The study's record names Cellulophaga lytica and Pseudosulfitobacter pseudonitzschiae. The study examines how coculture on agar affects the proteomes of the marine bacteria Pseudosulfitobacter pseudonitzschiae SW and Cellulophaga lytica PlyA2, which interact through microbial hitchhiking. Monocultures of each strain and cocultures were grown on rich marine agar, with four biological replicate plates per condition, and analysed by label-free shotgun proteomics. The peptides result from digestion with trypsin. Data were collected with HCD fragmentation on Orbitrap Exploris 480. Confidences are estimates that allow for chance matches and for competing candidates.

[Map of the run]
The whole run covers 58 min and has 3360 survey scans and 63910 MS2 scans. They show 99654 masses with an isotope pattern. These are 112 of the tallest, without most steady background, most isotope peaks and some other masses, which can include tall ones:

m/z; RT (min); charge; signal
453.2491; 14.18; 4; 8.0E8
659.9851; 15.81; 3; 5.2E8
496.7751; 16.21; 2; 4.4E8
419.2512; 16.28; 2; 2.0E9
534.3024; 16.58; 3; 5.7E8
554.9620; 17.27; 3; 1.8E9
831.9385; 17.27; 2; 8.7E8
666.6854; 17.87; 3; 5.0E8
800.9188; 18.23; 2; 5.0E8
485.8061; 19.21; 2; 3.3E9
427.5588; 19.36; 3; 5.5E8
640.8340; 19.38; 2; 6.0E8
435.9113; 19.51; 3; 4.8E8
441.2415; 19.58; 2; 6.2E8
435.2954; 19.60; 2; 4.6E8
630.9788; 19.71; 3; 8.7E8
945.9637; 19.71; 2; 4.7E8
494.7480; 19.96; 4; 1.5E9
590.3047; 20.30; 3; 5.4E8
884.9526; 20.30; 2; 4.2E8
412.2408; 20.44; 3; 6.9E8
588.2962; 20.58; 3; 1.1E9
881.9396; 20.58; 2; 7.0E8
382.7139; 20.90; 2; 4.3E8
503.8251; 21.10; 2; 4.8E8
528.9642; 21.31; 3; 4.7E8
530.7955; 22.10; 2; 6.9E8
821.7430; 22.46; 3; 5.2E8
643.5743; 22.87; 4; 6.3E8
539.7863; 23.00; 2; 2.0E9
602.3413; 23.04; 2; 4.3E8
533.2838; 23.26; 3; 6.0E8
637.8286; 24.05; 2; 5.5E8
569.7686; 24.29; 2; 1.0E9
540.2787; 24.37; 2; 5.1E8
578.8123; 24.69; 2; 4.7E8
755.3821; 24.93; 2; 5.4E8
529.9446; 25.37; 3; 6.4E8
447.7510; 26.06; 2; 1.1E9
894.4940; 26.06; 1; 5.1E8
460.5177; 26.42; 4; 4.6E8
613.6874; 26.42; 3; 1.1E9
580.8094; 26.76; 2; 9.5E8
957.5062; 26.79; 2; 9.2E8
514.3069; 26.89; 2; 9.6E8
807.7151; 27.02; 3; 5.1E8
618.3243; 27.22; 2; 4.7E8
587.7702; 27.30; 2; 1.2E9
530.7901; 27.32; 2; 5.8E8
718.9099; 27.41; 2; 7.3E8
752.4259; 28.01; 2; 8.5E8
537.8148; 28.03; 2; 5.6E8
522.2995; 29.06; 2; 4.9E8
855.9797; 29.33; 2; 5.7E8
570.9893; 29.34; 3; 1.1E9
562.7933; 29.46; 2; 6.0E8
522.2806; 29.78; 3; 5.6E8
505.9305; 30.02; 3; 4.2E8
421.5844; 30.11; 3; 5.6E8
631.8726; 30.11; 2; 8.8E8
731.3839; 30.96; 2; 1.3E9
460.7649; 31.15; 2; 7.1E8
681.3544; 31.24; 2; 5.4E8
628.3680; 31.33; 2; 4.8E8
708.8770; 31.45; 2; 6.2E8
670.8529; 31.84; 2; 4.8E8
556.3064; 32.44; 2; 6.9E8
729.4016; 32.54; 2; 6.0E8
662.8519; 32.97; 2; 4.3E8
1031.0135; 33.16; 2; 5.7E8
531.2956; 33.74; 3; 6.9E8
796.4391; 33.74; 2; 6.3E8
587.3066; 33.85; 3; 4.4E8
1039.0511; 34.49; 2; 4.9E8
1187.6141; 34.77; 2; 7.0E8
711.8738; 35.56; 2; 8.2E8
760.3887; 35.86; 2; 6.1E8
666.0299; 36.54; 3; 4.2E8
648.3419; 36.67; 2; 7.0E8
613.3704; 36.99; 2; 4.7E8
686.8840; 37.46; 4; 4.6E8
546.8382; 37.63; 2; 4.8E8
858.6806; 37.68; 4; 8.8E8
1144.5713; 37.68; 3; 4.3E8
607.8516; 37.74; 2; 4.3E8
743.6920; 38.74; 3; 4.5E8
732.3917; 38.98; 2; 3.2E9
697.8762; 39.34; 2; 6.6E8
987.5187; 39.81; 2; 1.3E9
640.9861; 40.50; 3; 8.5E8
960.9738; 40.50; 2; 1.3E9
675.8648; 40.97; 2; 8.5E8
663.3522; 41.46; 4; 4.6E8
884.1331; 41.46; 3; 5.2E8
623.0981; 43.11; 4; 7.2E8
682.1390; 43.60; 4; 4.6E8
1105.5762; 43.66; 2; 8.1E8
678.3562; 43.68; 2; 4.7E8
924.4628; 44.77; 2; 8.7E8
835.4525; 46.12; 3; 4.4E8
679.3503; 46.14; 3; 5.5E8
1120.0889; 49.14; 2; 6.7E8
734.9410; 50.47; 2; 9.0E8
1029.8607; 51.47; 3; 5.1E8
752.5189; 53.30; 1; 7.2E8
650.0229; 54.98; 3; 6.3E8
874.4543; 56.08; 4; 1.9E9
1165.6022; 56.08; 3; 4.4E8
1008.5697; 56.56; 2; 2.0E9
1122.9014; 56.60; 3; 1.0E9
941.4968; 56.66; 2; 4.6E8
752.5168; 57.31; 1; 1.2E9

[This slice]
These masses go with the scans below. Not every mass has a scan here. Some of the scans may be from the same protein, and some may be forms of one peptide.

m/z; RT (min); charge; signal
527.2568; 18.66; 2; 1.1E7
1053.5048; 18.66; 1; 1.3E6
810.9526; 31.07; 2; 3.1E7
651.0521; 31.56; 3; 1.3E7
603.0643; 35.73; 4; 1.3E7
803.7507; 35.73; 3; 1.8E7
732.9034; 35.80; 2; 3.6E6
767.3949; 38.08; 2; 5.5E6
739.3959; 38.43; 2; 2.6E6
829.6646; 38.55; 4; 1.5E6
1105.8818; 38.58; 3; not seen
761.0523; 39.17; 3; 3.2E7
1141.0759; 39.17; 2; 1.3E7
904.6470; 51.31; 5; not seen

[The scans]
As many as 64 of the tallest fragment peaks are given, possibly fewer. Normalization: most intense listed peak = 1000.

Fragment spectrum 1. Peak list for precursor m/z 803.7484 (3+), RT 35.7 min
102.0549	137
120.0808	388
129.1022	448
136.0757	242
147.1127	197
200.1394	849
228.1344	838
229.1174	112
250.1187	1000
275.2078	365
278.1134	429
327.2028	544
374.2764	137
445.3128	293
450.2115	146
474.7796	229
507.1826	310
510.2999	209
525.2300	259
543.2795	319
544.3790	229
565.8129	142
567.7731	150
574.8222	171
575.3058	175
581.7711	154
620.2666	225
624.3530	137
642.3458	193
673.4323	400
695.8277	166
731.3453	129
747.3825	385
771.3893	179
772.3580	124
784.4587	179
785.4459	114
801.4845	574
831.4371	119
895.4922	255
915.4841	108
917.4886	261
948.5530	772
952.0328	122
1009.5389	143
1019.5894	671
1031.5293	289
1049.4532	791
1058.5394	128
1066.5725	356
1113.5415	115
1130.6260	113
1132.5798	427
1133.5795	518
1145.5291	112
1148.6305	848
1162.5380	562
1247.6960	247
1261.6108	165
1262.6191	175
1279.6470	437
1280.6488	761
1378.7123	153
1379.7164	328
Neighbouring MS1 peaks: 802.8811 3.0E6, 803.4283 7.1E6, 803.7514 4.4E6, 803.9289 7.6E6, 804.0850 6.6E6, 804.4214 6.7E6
Peak identities: 147.1127 y1 +K; 275.2078 y2 +K; 374.2764 y3 +V; 445.3128 y4 +A; 544.3790 y5 +V; 801.4845 y7 +QE; 948.5530 y8 +F; 474.7796 y8^2; 1019.5894 y9 +A; 510.2999 y9^2; 1148.6305 y10 +E; 574.8222 y10^2; 1247.6960 y11 +V; 624.3530 y11^2; 831.4371 y15^2; 895.4922 y16^2 +K; 952.0328 y17^2 +I; 1009.5389 y18^2 +D; 1066.5725 y19^2 +N; 278.1134 b2 +NY; 507.1826 b4 +ND; 620.2666 b5 +I; 1049.4532 b9; 525.2300 b9^2; 1162.5380 b10 +I; 581.7711 b10^2; 1261.6108 b11 +V; 695.8277 b12^2 +E; 731.3453 b13^2 +A; 129.1022 y1-H2O; 784.4587 y7-NH3; 1130.6260 y10-H2O; 565.8129 y10-H2O^2; 250.1187 a2; 229.1174 internal DI; 102.0549 imm(E); 120.0808 imm(F); 136.0757 imm(Y); 1262.6191 b11 isotope
Best candidate: NYNDIKEGDIVEAFQEVAVKK, 99%
Protein: Translation initiation factor IF-2 (infB, F0RCH9)
Likely co-fragmented peptide: NIVFTNIGPTVMSGR [z=2] - 228.1344 b2; 327.2028 b3; 450.2115 y4; 747.3825 y7; 917.4886 y9; 1031.5293 y10; 1132.5798 y11; 1279.6470 y12; 1378.7123 y13

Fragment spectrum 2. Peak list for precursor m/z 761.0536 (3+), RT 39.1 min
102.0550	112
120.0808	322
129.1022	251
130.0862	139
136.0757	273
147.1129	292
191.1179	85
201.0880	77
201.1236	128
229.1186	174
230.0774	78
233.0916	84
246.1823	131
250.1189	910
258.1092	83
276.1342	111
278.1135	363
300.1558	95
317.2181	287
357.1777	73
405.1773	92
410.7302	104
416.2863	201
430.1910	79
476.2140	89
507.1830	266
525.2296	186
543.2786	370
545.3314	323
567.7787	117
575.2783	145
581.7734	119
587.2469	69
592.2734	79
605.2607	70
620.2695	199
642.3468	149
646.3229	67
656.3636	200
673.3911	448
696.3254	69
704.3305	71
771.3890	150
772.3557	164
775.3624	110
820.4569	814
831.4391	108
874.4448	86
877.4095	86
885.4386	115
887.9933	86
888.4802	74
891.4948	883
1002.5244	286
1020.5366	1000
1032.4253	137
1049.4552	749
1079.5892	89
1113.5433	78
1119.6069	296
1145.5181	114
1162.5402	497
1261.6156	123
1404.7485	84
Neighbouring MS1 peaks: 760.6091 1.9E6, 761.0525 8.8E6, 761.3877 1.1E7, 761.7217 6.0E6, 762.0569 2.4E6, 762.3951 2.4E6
Against scan 1, this peptide measures about 128.08 Da lighter. The peaks in common include that scan's b4, b5, b9, b9^2, b10, b10^2, b11 and y1. Moved by the same mass, divided by the ion's charge: scan 1's y5 to 416.2863 (y4 here), y7 to 673.3911 (y6 here), y8 to 820.4569 (y7 here), y8^2 to 410.7302 (y7^2 here), y9 to 891.4948 (y8 here).
Peak identities: 147.1129 y1 +K; 246.1823 y2 +V; 317.2181 y3 +A; 416.2863 y4 +V; 545.3314 y5 +E; 673.3911 y6 +Q; 820.4569 y7 +F; 410.7302 y7^2; 891.4948 y8 +A; 1020.5366 y9 +E; 1119.6069 y10 +V; 1404.7485 y13 +GDI; 831.4391 y15^2 +KE; 887.9933 y16^2 +I; 1002.5244 y18^2 +ND; 278.1135 b2 +NY; 507.1830 b4 +ND; 620.2695 b5 +I; 877.4095 b7 +KE; 1049.4552 b9 +GD; 525.2296 b9^2; 1162.5402 b10 +I; 581.7734 b10^2; 1261.6156 b11 +V; 129.1022 y1-H2O; 130.0862 y1-NH3; 656.3636 y6-NH3; 1032.4253 b9-NH3; 1145.5181 b10-NH3; 250.1189 a2; 592.2734 a5; 201.0880 internal EA; 201.1236 internal DI-CO; 229.1186 internal DI; 230.0774 internal ND; 258.1092 internal QE; 276.1342 internal FQ; 300.1558 internal VEA; 357.1777 internal QEV; 405.1773 internal FQE; 430.1910 internal KEGD; 476.2140 internal EAFQ; 102.0550 imm(E); 120.0808 imm(F); 136.0757 imm(Y)
Best candidate: NYNDIKEGDIVEAFQEVAVK, 99%
Protein: Translation initiation factor IF-2 (infB, F0RCH9)

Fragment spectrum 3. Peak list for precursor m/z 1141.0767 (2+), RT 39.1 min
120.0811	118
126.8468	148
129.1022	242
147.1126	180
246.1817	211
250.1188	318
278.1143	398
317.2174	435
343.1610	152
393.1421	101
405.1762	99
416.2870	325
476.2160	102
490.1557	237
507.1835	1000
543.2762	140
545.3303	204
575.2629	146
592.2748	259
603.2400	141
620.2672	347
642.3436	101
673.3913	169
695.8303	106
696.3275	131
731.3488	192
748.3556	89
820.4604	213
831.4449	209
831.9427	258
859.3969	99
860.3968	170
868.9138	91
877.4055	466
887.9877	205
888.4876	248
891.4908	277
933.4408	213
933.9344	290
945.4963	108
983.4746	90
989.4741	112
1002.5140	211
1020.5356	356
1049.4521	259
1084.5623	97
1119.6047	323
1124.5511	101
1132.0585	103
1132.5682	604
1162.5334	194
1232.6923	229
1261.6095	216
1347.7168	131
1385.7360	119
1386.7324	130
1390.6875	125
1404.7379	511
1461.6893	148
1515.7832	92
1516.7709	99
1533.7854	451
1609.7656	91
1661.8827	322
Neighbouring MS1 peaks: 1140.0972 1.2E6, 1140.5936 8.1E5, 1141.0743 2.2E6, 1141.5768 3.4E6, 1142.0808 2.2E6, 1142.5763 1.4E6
Same neutral mass as scan 2, at another charge and at about the same time. Recurring here: scan 2's y7, y8, y9, y10, y13, y15^2, y16^2 and y18^2.
Peak identities: 147.1126 y1 +K; 246.1817 y2 +V; 317.2174 y3 +A; 416.2870 y4 +V; 545.3303 y5 +E; 673.3913 y6 +Q; 820.4604 y7 +F; 891.4908 y8 +A; 1020.5356 y9 +E; 1119.6047 y10 +V; 1232.6923 y11 +I; 1347.7168 y12 +D; 1404.7379 y13 +G; 1533.7854 y14 +E; 1661.8827 y15 +K; 831.4449 y15^2; 887.9877 y16^2 +I; 945.4963 y17^2 +D; 1002.5140 y18^2 +N; 278.1143 b2 +NY; 507.1835 b4 +ND; 620.2672 b5 +I; 748.3556 b6 +K; 877.4055 b7 +E; 1049.4521 b9 +GD; 1162.5334 b10 +I; 1261.6095 b11 +V; 695.8303 b12^2 +E; 1461.6893 b13 +A; 731.3488 b13^2; 868.9138 b15^2 +FQ; 933.4408 b16^2 +E; 129.1022 y1-H2O; 1386.7324 y13-H2O; 1515.7832 y14-H2O; 1516.7709 y14-NH3; 490.1557 b4-NH3; 603.2400 b5-NH3; 859.3969 b7-H2O; 860.3968 b15-NH3^2; 250.1188 a2; 592.2748 a5; 1132.0585 prec-H2O^2; 1132.5682 prec-NH3^2; 343.1610 internal NDI; 393.1421 internal YND; 405.1762 internal FQE; 476.2160 internal EAFQ; 120.0811 imm(F); 696.3275 b12^2 isotope; 831.9427 y15^2 isotope; 888.4876 y16^2 isotope; 933.9344 b16^2 isotope
Best candidate: NYNDIKEGDIVEAFQEVAVK, 99%
Protein: Translation initiation factor IF-2 (infB, F0RCH9)

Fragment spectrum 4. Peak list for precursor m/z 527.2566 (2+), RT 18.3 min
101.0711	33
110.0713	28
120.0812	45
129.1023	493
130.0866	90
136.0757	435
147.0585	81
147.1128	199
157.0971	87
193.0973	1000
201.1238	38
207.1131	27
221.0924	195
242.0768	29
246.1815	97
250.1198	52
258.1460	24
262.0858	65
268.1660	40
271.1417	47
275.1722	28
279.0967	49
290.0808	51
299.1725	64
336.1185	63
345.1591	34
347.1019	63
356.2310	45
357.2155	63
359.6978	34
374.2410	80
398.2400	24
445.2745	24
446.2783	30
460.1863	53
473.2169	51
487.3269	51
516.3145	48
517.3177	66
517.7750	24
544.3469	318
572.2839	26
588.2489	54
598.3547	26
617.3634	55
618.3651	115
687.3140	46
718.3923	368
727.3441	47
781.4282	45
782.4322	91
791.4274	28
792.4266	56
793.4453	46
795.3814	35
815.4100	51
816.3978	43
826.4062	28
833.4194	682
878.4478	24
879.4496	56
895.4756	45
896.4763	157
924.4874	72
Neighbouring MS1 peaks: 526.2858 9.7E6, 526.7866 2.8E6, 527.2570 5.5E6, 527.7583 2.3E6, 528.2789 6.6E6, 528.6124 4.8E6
Peak identities: 147.1128 y1 +K; 246.1815 y2 +V; 374.2410 y3 +Q; 487.3269 y4 +L; 544.3469 y5 +G; 718.3923 y6 +C[+71.0371]; 359.6978 y6^2; 833.4194 y7 +D; 221.0924 b2 +GY; 336.1185 b3 +D; 129.1023 y1-H2O; 130.0866 y1-NH3; 356.2310 y3-H2O; 357.2155 y3-NH3; 815.4100 y7-H2O; 816.3978 y7-NH3; 193.0973 a2; 262.0858 internal DC[+71.0371]-CO; 279.0967 internal YD; 290.0808 internal DC[+71.0371]; 299.1725 internal GLQ; 345.1591 internal C[+71.0371]GL; 347.1019 internal DC[+71.0371]G; 398.2400 internal GLQV; 460.1863 internal DC[+71.0371]GL; 473.2169 internal C[+71.0371]GLQ; 101.0711 imm(Q); 136.0757 imm(Y)
Best candidate: GYDC[+71.0371]GLQVK, 90%
Protein: Translation initiation factor IF-2 (infB, F0RCH9)
Likely co-fragmented peptide: GVNYTAGLQK [z=2] - 157.0971 b2; 271.1417 b3; 275.1722 y2; 445.2745 y4; 516.3145 y5; 617.3634 y6

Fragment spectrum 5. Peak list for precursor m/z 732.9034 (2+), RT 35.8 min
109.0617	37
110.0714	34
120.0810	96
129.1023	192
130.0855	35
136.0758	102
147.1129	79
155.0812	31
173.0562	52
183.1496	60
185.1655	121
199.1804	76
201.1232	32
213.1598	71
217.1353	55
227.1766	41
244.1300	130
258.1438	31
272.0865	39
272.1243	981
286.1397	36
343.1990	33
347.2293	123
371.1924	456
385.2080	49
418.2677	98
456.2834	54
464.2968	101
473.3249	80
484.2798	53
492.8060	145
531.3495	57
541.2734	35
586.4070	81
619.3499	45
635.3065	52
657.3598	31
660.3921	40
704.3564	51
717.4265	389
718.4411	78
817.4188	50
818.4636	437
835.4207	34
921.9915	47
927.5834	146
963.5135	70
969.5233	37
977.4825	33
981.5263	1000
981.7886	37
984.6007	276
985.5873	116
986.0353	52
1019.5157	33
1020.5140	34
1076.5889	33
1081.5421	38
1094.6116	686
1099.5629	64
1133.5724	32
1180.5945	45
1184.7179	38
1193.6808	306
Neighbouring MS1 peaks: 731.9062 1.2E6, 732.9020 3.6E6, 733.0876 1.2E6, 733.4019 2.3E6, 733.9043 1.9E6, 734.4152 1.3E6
Peak identities: 147.1129 y1 +K; 347.2293 y3 +SL; 418.2677 y4 +A; 531.3495 y5 +L; 660.3921 y6 +E; 818.4636 y8 +TG; 981.5263 y9 +Y; 1094.6116 y10 +I; 1193.6808 y11 +V; 173.0562 b2 +DG; 272.1243 b3 +V; 371.1924 b4 +V; 484.2798 b5 +I; 129.1023 y1-H2O; 130.0855 y1-NH3; 963.5135 y9-H2O; 244.1300 a3; 343.1990 a4; 456.2834 a5; 185.1655 internal VI-CO; 201.1232 internal SL; 213.1598 internal VI; 136.0758 imm(Y)
Best candidate: DGVVIYTGELASLK, 99%
Protein: Translation initiation factor IF-2 (infB, F0RCH9)
Likely co-fragmented peptide: LLKELNDADSIGPIMLGLRK [z=3] - 227.1766 b2; 586.4070 y5; 927.5834 y8; 984.6007 y9; 1099.5629 b10; 1184.7179 y11

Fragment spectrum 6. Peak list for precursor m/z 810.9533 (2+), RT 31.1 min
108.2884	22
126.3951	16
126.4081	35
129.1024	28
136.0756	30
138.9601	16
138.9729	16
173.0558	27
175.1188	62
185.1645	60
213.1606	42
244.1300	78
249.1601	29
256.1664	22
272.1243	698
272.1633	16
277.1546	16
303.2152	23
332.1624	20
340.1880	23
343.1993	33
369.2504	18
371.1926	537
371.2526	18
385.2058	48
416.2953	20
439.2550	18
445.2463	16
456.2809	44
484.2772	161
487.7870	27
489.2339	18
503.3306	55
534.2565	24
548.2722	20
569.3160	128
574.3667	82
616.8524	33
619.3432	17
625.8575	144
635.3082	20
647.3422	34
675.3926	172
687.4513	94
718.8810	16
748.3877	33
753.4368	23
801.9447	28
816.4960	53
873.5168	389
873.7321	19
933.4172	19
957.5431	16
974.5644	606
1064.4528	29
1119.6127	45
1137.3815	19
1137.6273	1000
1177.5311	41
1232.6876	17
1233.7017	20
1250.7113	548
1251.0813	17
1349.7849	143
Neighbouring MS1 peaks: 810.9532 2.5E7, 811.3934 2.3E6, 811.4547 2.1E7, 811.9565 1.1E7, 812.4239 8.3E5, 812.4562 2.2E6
Relative to scan 5, the neutral mass is about 156.10 Da heavier. Recurring here: scan 5's b2, b3, b4 and b5. Shifted by that mass: scan 5's y1 to 303.2152 (y2 here), y3 to 503.3306 (y4 here), y4 to 574.3667 (y5 here), y5 to 687.4513 (y6 here), y6 to 816.4960 (y7 here).
Peak identities: 175.1188 y1 +R; 303.2152 y2 +K; 416.2953 y3 +L; 503.3306 y4 +S; 574.3667 y5 +A; 687.4513 y6 +L; 816.4960 y7 +E; 873.5168 y8 +G; 974.5644 y9 +T; 487.7870 y9^2; 1137.6273 y10 +Y; 569.3160 y10^2; 1250.7113 y11 +I; 625.8575 y11^2; 1349.7849 y12 +V; 675.3926 y12^2; 753.4368 y14^2 +GV; 173.0558 b2 +DG; 272.1243 b3 +V; 371.1926 b4 +V; 484.2772 b5 +I; 647.3422 b6 +Y; 748.3877 b7 +T; 957.5431 y9-NH3; 1119.6127 y10-H2O; 616.8524 y11-H2O^2; 244.1300 a3; 343.1993 a4; 456.2809 a5; 619.3432 a6; 801.9447 prec-H2O^2; 185.1645 internal VI-CO; 213.1606 internal VI; 249.1601 internal IY-CO; 256.1664 internal GVV; 272.1633 internal LAS; 277.1546 internal IY; 369.2504 internal GVVI; 136.0756 imm(Y)
Best candidate: DGVVIYTGELASLKR, 99%
Protein: Translation initiation factor IF-2 (infB, F0RCH9)

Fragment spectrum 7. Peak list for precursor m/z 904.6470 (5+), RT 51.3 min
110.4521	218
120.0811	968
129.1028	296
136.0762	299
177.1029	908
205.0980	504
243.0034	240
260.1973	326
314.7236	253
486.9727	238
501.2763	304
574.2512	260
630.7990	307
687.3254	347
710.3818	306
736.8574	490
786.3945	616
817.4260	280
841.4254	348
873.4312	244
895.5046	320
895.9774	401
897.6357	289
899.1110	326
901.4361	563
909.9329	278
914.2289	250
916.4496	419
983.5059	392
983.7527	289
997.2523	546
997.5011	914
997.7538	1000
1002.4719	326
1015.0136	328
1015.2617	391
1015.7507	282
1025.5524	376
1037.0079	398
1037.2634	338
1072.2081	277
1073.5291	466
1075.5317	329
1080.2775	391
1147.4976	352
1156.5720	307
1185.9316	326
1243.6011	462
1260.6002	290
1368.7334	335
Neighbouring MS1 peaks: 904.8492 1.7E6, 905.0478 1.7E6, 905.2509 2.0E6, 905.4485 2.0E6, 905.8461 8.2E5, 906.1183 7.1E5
Peak identities: -
Best candidate: unidentified

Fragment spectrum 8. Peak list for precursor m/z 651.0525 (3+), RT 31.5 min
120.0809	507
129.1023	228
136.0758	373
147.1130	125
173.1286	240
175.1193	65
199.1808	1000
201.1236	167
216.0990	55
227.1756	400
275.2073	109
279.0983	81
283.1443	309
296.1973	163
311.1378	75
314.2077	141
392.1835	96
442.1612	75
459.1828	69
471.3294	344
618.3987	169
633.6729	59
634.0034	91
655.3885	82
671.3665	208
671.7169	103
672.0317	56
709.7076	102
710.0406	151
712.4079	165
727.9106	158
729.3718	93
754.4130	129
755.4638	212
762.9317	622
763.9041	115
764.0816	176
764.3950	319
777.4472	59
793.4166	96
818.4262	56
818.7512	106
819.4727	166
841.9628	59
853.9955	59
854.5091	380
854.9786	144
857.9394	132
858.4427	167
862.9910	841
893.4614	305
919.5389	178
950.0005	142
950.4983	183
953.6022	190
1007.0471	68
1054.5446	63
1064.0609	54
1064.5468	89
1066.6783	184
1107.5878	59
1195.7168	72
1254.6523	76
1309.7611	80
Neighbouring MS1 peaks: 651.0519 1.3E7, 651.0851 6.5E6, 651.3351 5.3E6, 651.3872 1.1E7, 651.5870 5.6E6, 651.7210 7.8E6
Peak identities: -
Best candidate: no confident match

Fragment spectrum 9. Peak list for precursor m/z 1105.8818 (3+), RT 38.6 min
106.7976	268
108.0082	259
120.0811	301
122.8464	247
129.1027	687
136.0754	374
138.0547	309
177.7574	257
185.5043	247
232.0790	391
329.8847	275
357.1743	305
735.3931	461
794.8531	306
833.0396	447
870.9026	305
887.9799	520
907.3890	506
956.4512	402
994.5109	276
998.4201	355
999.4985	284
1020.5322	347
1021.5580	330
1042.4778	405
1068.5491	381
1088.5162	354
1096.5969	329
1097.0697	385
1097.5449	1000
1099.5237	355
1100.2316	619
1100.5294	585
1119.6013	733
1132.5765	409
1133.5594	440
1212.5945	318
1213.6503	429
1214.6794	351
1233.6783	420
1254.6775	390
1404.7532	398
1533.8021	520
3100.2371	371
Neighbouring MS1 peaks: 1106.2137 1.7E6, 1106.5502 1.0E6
Relative to scan 2, this peptide measures about 1034.48 Da heavier. The peaks in common include that scan's y9, y10, y13 and y16^2. Shifted by that mass, divided by the ion's charge: scan 2's b9^2 to 1042.4778 (b18^2 here).
Peak identities: 1020.5322 y9; 1119.6013 y10 +V; 1404.7532 y13 +GDI; 1533.8021 y14 +E; 887.9799 y16^2 +IK; 1254.6775 y22^2; 907.3890 b8; 956.4512 b16^2; 1042.4778 b18^2 +GD; 129.1027 y1-H2O; 1214.6794 y11-H2O; 1132.5765 y20-NH3^2; 120.0811 imm(F); 136.0754 imm(Y)
Best candidate: GYDC[+71.0371]GLQVKNYNDIKEGDIVEAFQEVAVK, 90%
Protein: Translation initiation factor IF-2 (infB, F0RCH9)

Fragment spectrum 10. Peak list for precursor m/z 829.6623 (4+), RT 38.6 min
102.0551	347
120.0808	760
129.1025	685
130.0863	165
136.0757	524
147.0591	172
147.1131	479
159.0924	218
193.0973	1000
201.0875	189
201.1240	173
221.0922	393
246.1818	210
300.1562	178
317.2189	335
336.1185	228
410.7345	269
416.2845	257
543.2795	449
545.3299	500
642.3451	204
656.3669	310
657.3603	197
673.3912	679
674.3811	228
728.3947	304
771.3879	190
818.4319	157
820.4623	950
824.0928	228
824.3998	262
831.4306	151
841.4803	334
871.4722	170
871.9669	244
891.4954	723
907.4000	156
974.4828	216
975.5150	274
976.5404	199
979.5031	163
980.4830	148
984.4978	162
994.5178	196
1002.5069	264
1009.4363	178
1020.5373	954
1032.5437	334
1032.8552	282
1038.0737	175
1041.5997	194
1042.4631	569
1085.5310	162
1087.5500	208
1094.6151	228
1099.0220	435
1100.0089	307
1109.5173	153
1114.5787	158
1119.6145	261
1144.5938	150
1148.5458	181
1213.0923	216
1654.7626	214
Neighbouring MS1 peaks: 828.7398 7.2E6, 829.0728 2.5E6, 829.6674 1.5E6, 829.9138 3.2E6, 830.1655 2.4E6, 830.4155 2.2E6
Same neutral mass as scan 9, in a different charge state and at about the same time. The peaks in common include scan 9's b8, b18^2, y9 and y10.
Peak identities: 147.1131 y1 +K; 246.1818 y2 +V; 317.2189 y3 +A; 416.2845 y4 +V; 545.3299 y5 +E; 673.3912 y6 +Q; 820.4623 y7 +F; 410.7345 y7^2; 891.4954 y8 +A; 1020.5373 y9 +E; 1119.6145 y10 +V; 831.4306 y15^2; 1002.5069 y18^2 +NDI; 221.0922 b2 +GY; 336.1185 b3 +D; 907.4000 b8; 1654.7626 b14; 1042.4631 b18^2; 1099.0220 b19^2 +I; 1148.5458 b20^2 +V; 1213.0923 b21^2 +E; 129.1025 y1-H2O; 130.0863 y1-NH3; 656.3669 y6-NH3; 193.0973 a2; 201.0875 internal EA; 300.1562 internal VEA; 102.0551 imm(E); 120.0808 imm(F); 136.0757 imm(Y)
Best candidate: GYDC[+71.0371]GLQVKNYNDIKEGDIVEAFQEVAVK, 90%
Protein: Translation initiation factor IF-2 (infB, F0RCH9)

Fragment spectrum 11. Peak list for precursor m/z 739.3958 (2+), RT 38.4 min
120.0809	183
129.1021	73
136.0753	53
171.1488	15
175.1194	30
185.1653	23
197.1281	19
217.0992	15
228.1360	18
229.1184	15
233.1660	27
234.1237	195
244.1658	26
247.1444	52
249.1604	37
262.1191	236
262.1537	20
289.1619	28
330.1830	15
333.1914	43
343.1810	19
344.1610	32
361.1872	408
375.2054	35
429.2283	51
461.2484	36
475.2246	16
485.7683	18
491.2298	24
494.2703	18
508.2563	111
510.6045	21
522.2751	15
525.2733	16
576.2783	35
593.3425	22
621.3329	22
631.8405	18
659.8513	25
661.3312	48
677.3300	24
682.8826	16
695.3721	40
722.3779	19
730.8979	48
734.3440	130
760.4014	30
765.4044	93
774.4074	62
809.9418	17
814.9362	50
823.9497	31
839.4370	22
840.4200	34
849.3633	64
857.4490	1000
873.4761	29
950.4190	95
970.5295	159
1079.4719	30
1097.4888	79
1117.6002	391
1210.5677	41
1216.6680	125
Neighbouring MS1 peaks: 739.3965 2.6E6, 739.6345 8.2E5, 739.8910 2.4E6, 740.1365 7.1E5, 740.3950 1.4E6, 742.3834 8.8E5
Peak identities: 175.1194 y1 +R; 289.1619 y2 +N; 475.2246 y4 +GE; 661.3312 y6 +SV; 760.4014 y7 +V; 857.4490 y8 +P; 429.2283 y8^2; 970.5295 y9 +I; 485.7683 y9^2; 1117.6002 y10 +F; 1216.6680 y11 +V; 262.1191 b2 +NF; 361.1872 b3 +V; 508.2563 b4 +F; 621.3329 b5 +I; 839.4370 y8-H2O; 840.4200 y8-NH3; 343.1810 b3-H2O; 344.1610 b3-NH3; 491.2298 b4-NH3; 234.1237 a2; 333.1914 a3; 593.3425 a5; 197.1281 internal PV; 247.1444 internal FV; 120.0809 imm(F)
Best candidate: NFVFIPVSVGENR, 99%
Protein: Redoxin domain protein (Celly_1582, F0RA62)

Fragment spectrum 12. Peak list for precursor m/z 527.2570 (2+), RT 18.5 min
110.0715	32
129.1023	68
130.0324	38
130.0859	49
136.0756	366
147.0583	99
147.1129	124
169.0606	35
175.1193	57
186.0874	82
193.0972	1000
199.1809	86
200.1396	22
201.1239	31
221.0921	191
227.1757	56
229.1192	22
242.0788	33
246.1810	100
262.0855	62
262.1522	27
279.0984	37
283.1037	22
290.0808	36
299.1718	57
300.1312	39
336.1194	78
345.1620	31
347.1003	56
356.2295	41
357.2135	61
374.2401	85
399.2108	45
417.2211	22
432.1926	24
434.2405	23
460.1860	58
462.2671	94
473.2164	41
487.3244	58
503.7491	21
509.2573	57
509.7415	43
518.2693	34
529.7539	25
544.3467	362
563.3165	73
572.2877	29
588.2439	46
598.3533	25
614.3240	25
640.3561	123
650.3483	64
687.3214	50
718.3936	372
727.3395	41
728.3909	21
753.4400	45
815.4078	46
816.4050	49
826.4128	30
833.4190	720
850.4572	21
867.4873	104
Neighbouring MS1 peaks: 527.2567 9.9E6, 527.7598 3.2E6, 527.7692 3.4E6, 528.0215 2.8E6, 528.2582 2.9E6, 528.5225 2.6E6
Same precursor as scan 4 and at about the same time. The peaks in common include scan 4's b3, y1, y2, y3, y4, y5, y6 and y7.
Peak identities: 147.1129 y1 +K; 246.1810 y2 +V; 374.2401 y3 +Q; 487.3244 y4 +L; 544.3467 y5 +G; 718.3936 y6 +C[+71.0371]; 833.4190 y7 +D; 221.0921 b2 +GY; 336.1194 b3 +D; 129.1023 y1-H2O; 130.0859 y1-NH3; 356.2295 y3-H2O; 357.2135 y3-NH3; 815.4078 y7-H2O; 193.0972 a2; 262.0855 internal DC[+71.0371]-CO; 279.0984 internal YD; 290.0808 internal DC[+71.0371]; 299.1718 internal GLQ; 345.1620 internal C[+71.0371]GL; 347.1003 internal DC[+71.0371]G; 460.1860 internal DC[+71.0371]GL; 473.2164 internal C[+71.0371]GLQ; 136.0756 imm(Y)
Best candidate: GYDC[+71.0371]GLQVK, 90%
Protein: Translation initiation factor IF-2 (infB, F0RCH9)

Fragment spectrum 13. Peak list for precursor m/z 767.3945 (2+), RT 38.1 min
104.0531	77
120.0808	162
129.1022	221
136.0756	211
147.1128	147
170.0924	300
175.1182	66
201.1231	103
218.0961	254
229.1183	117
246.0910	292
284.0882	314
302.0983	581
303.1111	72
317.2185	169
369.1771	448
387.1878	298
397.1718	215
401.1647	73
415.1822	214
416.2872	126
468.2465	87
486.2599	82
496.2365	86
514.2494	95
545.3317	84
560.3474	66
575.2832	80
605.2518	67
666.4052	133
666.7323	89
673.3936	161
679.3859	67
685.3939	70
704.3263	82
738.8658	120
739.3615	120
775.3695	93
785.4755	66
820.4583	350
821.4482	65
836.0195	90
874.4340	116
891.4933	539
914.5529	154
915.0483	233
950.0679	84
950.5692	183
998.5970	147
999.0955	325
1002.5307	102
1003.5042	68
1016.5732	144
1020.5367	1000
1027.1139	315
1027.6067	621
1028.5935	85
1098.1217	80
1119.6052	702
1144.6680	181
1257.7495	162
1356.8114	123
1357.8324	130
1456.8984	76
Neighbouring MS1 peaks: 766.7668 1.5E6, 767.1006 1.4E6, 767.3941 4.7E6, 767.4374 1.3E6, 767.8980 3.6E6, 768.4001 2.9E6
Against scan 3, the neutral mass is about 747.36 Da lighter. The peaks in common include scan 3's y3, y4, y5, y6, y7, y8, y9 and y10. Moved by the same mass: scan 3's b11 to 514.2494 (b5 here).
Peak identities: 147.1128 y1 +K; 317.2185 y3 +AV; 416.2872 y4 +V; 545.3317 y5 +E; 673.3936 y6 +Q; 820.4583 y7 +F; 891.4933 y8 +A; 1020.5367 y9 +E; 1119.6052 y10 +V; 302.0983 b3 +EGD; 415.1822 b4 +I; 514.2494 b5 +V; 129.1022 y1-H2O; 1002.5307 y9-H2O; 1003.5042 y9-NH3; 284.0882 b3-H2O; 397.1718 b4-H2O; 496.2365 b5-H2O; 387.1878 a4; 486.2599 a5; 201.1231 internal DI-CO; 229.1183 internal DI; 120.0808 imm(F)
Best candidate: EGDIVEAFQEVAVK, 99%
Protein: Translation initiation factor IF-2 (infB, F0RCH9)
Likely co-fragmented peptide: NMGPAGTTLVVIKEDVLGKVTR [z=3] - 175.1182 y1; 246.0910 b2; 303.1111 b3; 1016.5732 y9; 1144.6680 y10; 1257.7495 y11

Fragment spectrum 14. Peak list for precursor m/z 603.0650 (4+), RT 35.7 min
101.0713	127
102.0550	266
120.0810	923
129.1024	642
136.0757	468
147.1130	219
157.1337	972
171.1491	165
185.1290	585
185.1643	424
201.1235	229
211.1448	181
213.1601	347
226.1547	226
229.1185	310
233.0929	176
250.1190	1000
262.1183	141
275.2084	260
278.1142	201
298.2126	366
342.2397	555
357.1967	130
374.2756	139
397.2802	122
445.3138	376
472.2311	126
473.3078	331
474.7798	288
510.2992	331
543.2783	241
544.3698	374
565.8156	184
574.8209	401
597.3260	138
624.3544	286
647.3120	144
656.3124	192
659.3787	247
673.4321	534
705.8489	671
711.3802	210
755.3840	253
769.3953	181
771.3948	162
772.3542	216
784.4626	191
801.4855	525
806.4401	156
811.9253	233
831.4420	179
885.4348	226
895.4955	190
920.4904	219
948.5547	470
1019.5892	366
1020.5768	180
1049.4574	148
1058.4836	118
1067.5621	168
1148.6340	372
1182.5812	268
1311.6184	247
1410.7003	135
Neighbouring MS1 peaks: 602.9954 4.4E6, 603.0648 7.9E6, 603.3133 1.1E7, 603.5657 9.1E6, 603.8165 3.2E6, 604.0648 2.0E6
The same neutral mass as scan 1, in a different charge state and at about the same time. The peaks in common include scan 1's y8^2, y9, y9^2, y10, y10^2, y11^2, y15^2 and y16^2.
Peak identities: 147.1130 y1 +K; 275.2084 y2 +K; 374.2756 y3 +V; 445.3138 y4 +A; 673.4321 y6 +EV; 801.4855 y7 +Q; 948.5547 y8 +F; 474.7798 y8^2; 1019.5892 y9 +A; 510.2992 y9^2; 1148.6340 y10 +E; 574.8209 y10^2; 624.3544 y11^2 +V; 831.4420 y15^2; 895.4955 y16^2 +K; 597.3260 y16^3; 711.3802 y19^3 +NDI; 278.1142 b2 +NY; 1049.4574 b9; 129.1024 y1-H2O; 784.4626 y7-NH3; 565.8156 y10-H2O^2; 250.1190 a2; 185.1643 internal IV-CO; 201.1235 internal DI-CO; 213.1601 internal IV; 229.1185 internal DI; 101.0713 imm(Q); 102.0550 imm(E); 120.0810 imm(F); 136.0757 imm(Y)
Best candidate: NYNDIKEGDIVEAFQEVAVKK, 99%
Protein: Translation initiation factor IF-2 (infB, F0RCH9)

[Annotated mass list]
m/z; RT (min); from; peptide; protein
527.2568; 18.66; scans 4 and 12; GYDC[+71.0371]GLQVK; infB
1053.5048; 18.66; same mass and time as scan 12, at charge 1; GYDC[+71.0371]GLQVK; infB
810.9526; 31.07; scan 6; DGVVIYTGELASLKR; infB
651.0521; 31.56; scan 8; not assigned; -
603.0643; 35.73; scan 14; NYNDIKEGDIVEAFQEVAVKK; infB
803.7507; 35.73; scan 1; NYNDIKEGDIVEAFQEVAVKK; infB
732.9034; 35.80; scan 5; DGVVIYTGELASLK; infB
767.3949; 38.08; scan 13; EGDIVEAFQEVAVK; infB
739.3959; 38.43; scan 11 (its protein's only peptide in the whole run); NFVFIPVSVGENR; Redoxin domain protein (F0RA62) (rests on one peptide)
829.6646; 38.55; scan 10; GYDC[+71.0371]GLQVKNYNDIKEGDIVEAFQEVAVK; infB
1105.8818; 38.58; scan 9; GYDC[+71.0371]GLQVKNYNDIKEGDIVEAFQEVAVK; infB
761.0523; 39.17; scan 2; NYNDIKEGDIVEAFQEVAVK; infB
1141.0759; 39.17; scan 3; NYNDIKEGDIVEAFQEVAVK; infB
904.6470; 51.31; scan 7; not assigned; -

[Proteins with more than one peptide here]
- Scans 1, 2, 3, 4, 5, 6, 9, 10, 12, 13 and 14: 7 peptides of Translation initiation factor IF-2 (infB, F0RCH9). These scans cover residues 890-904 and 915-944 of its 947 residues.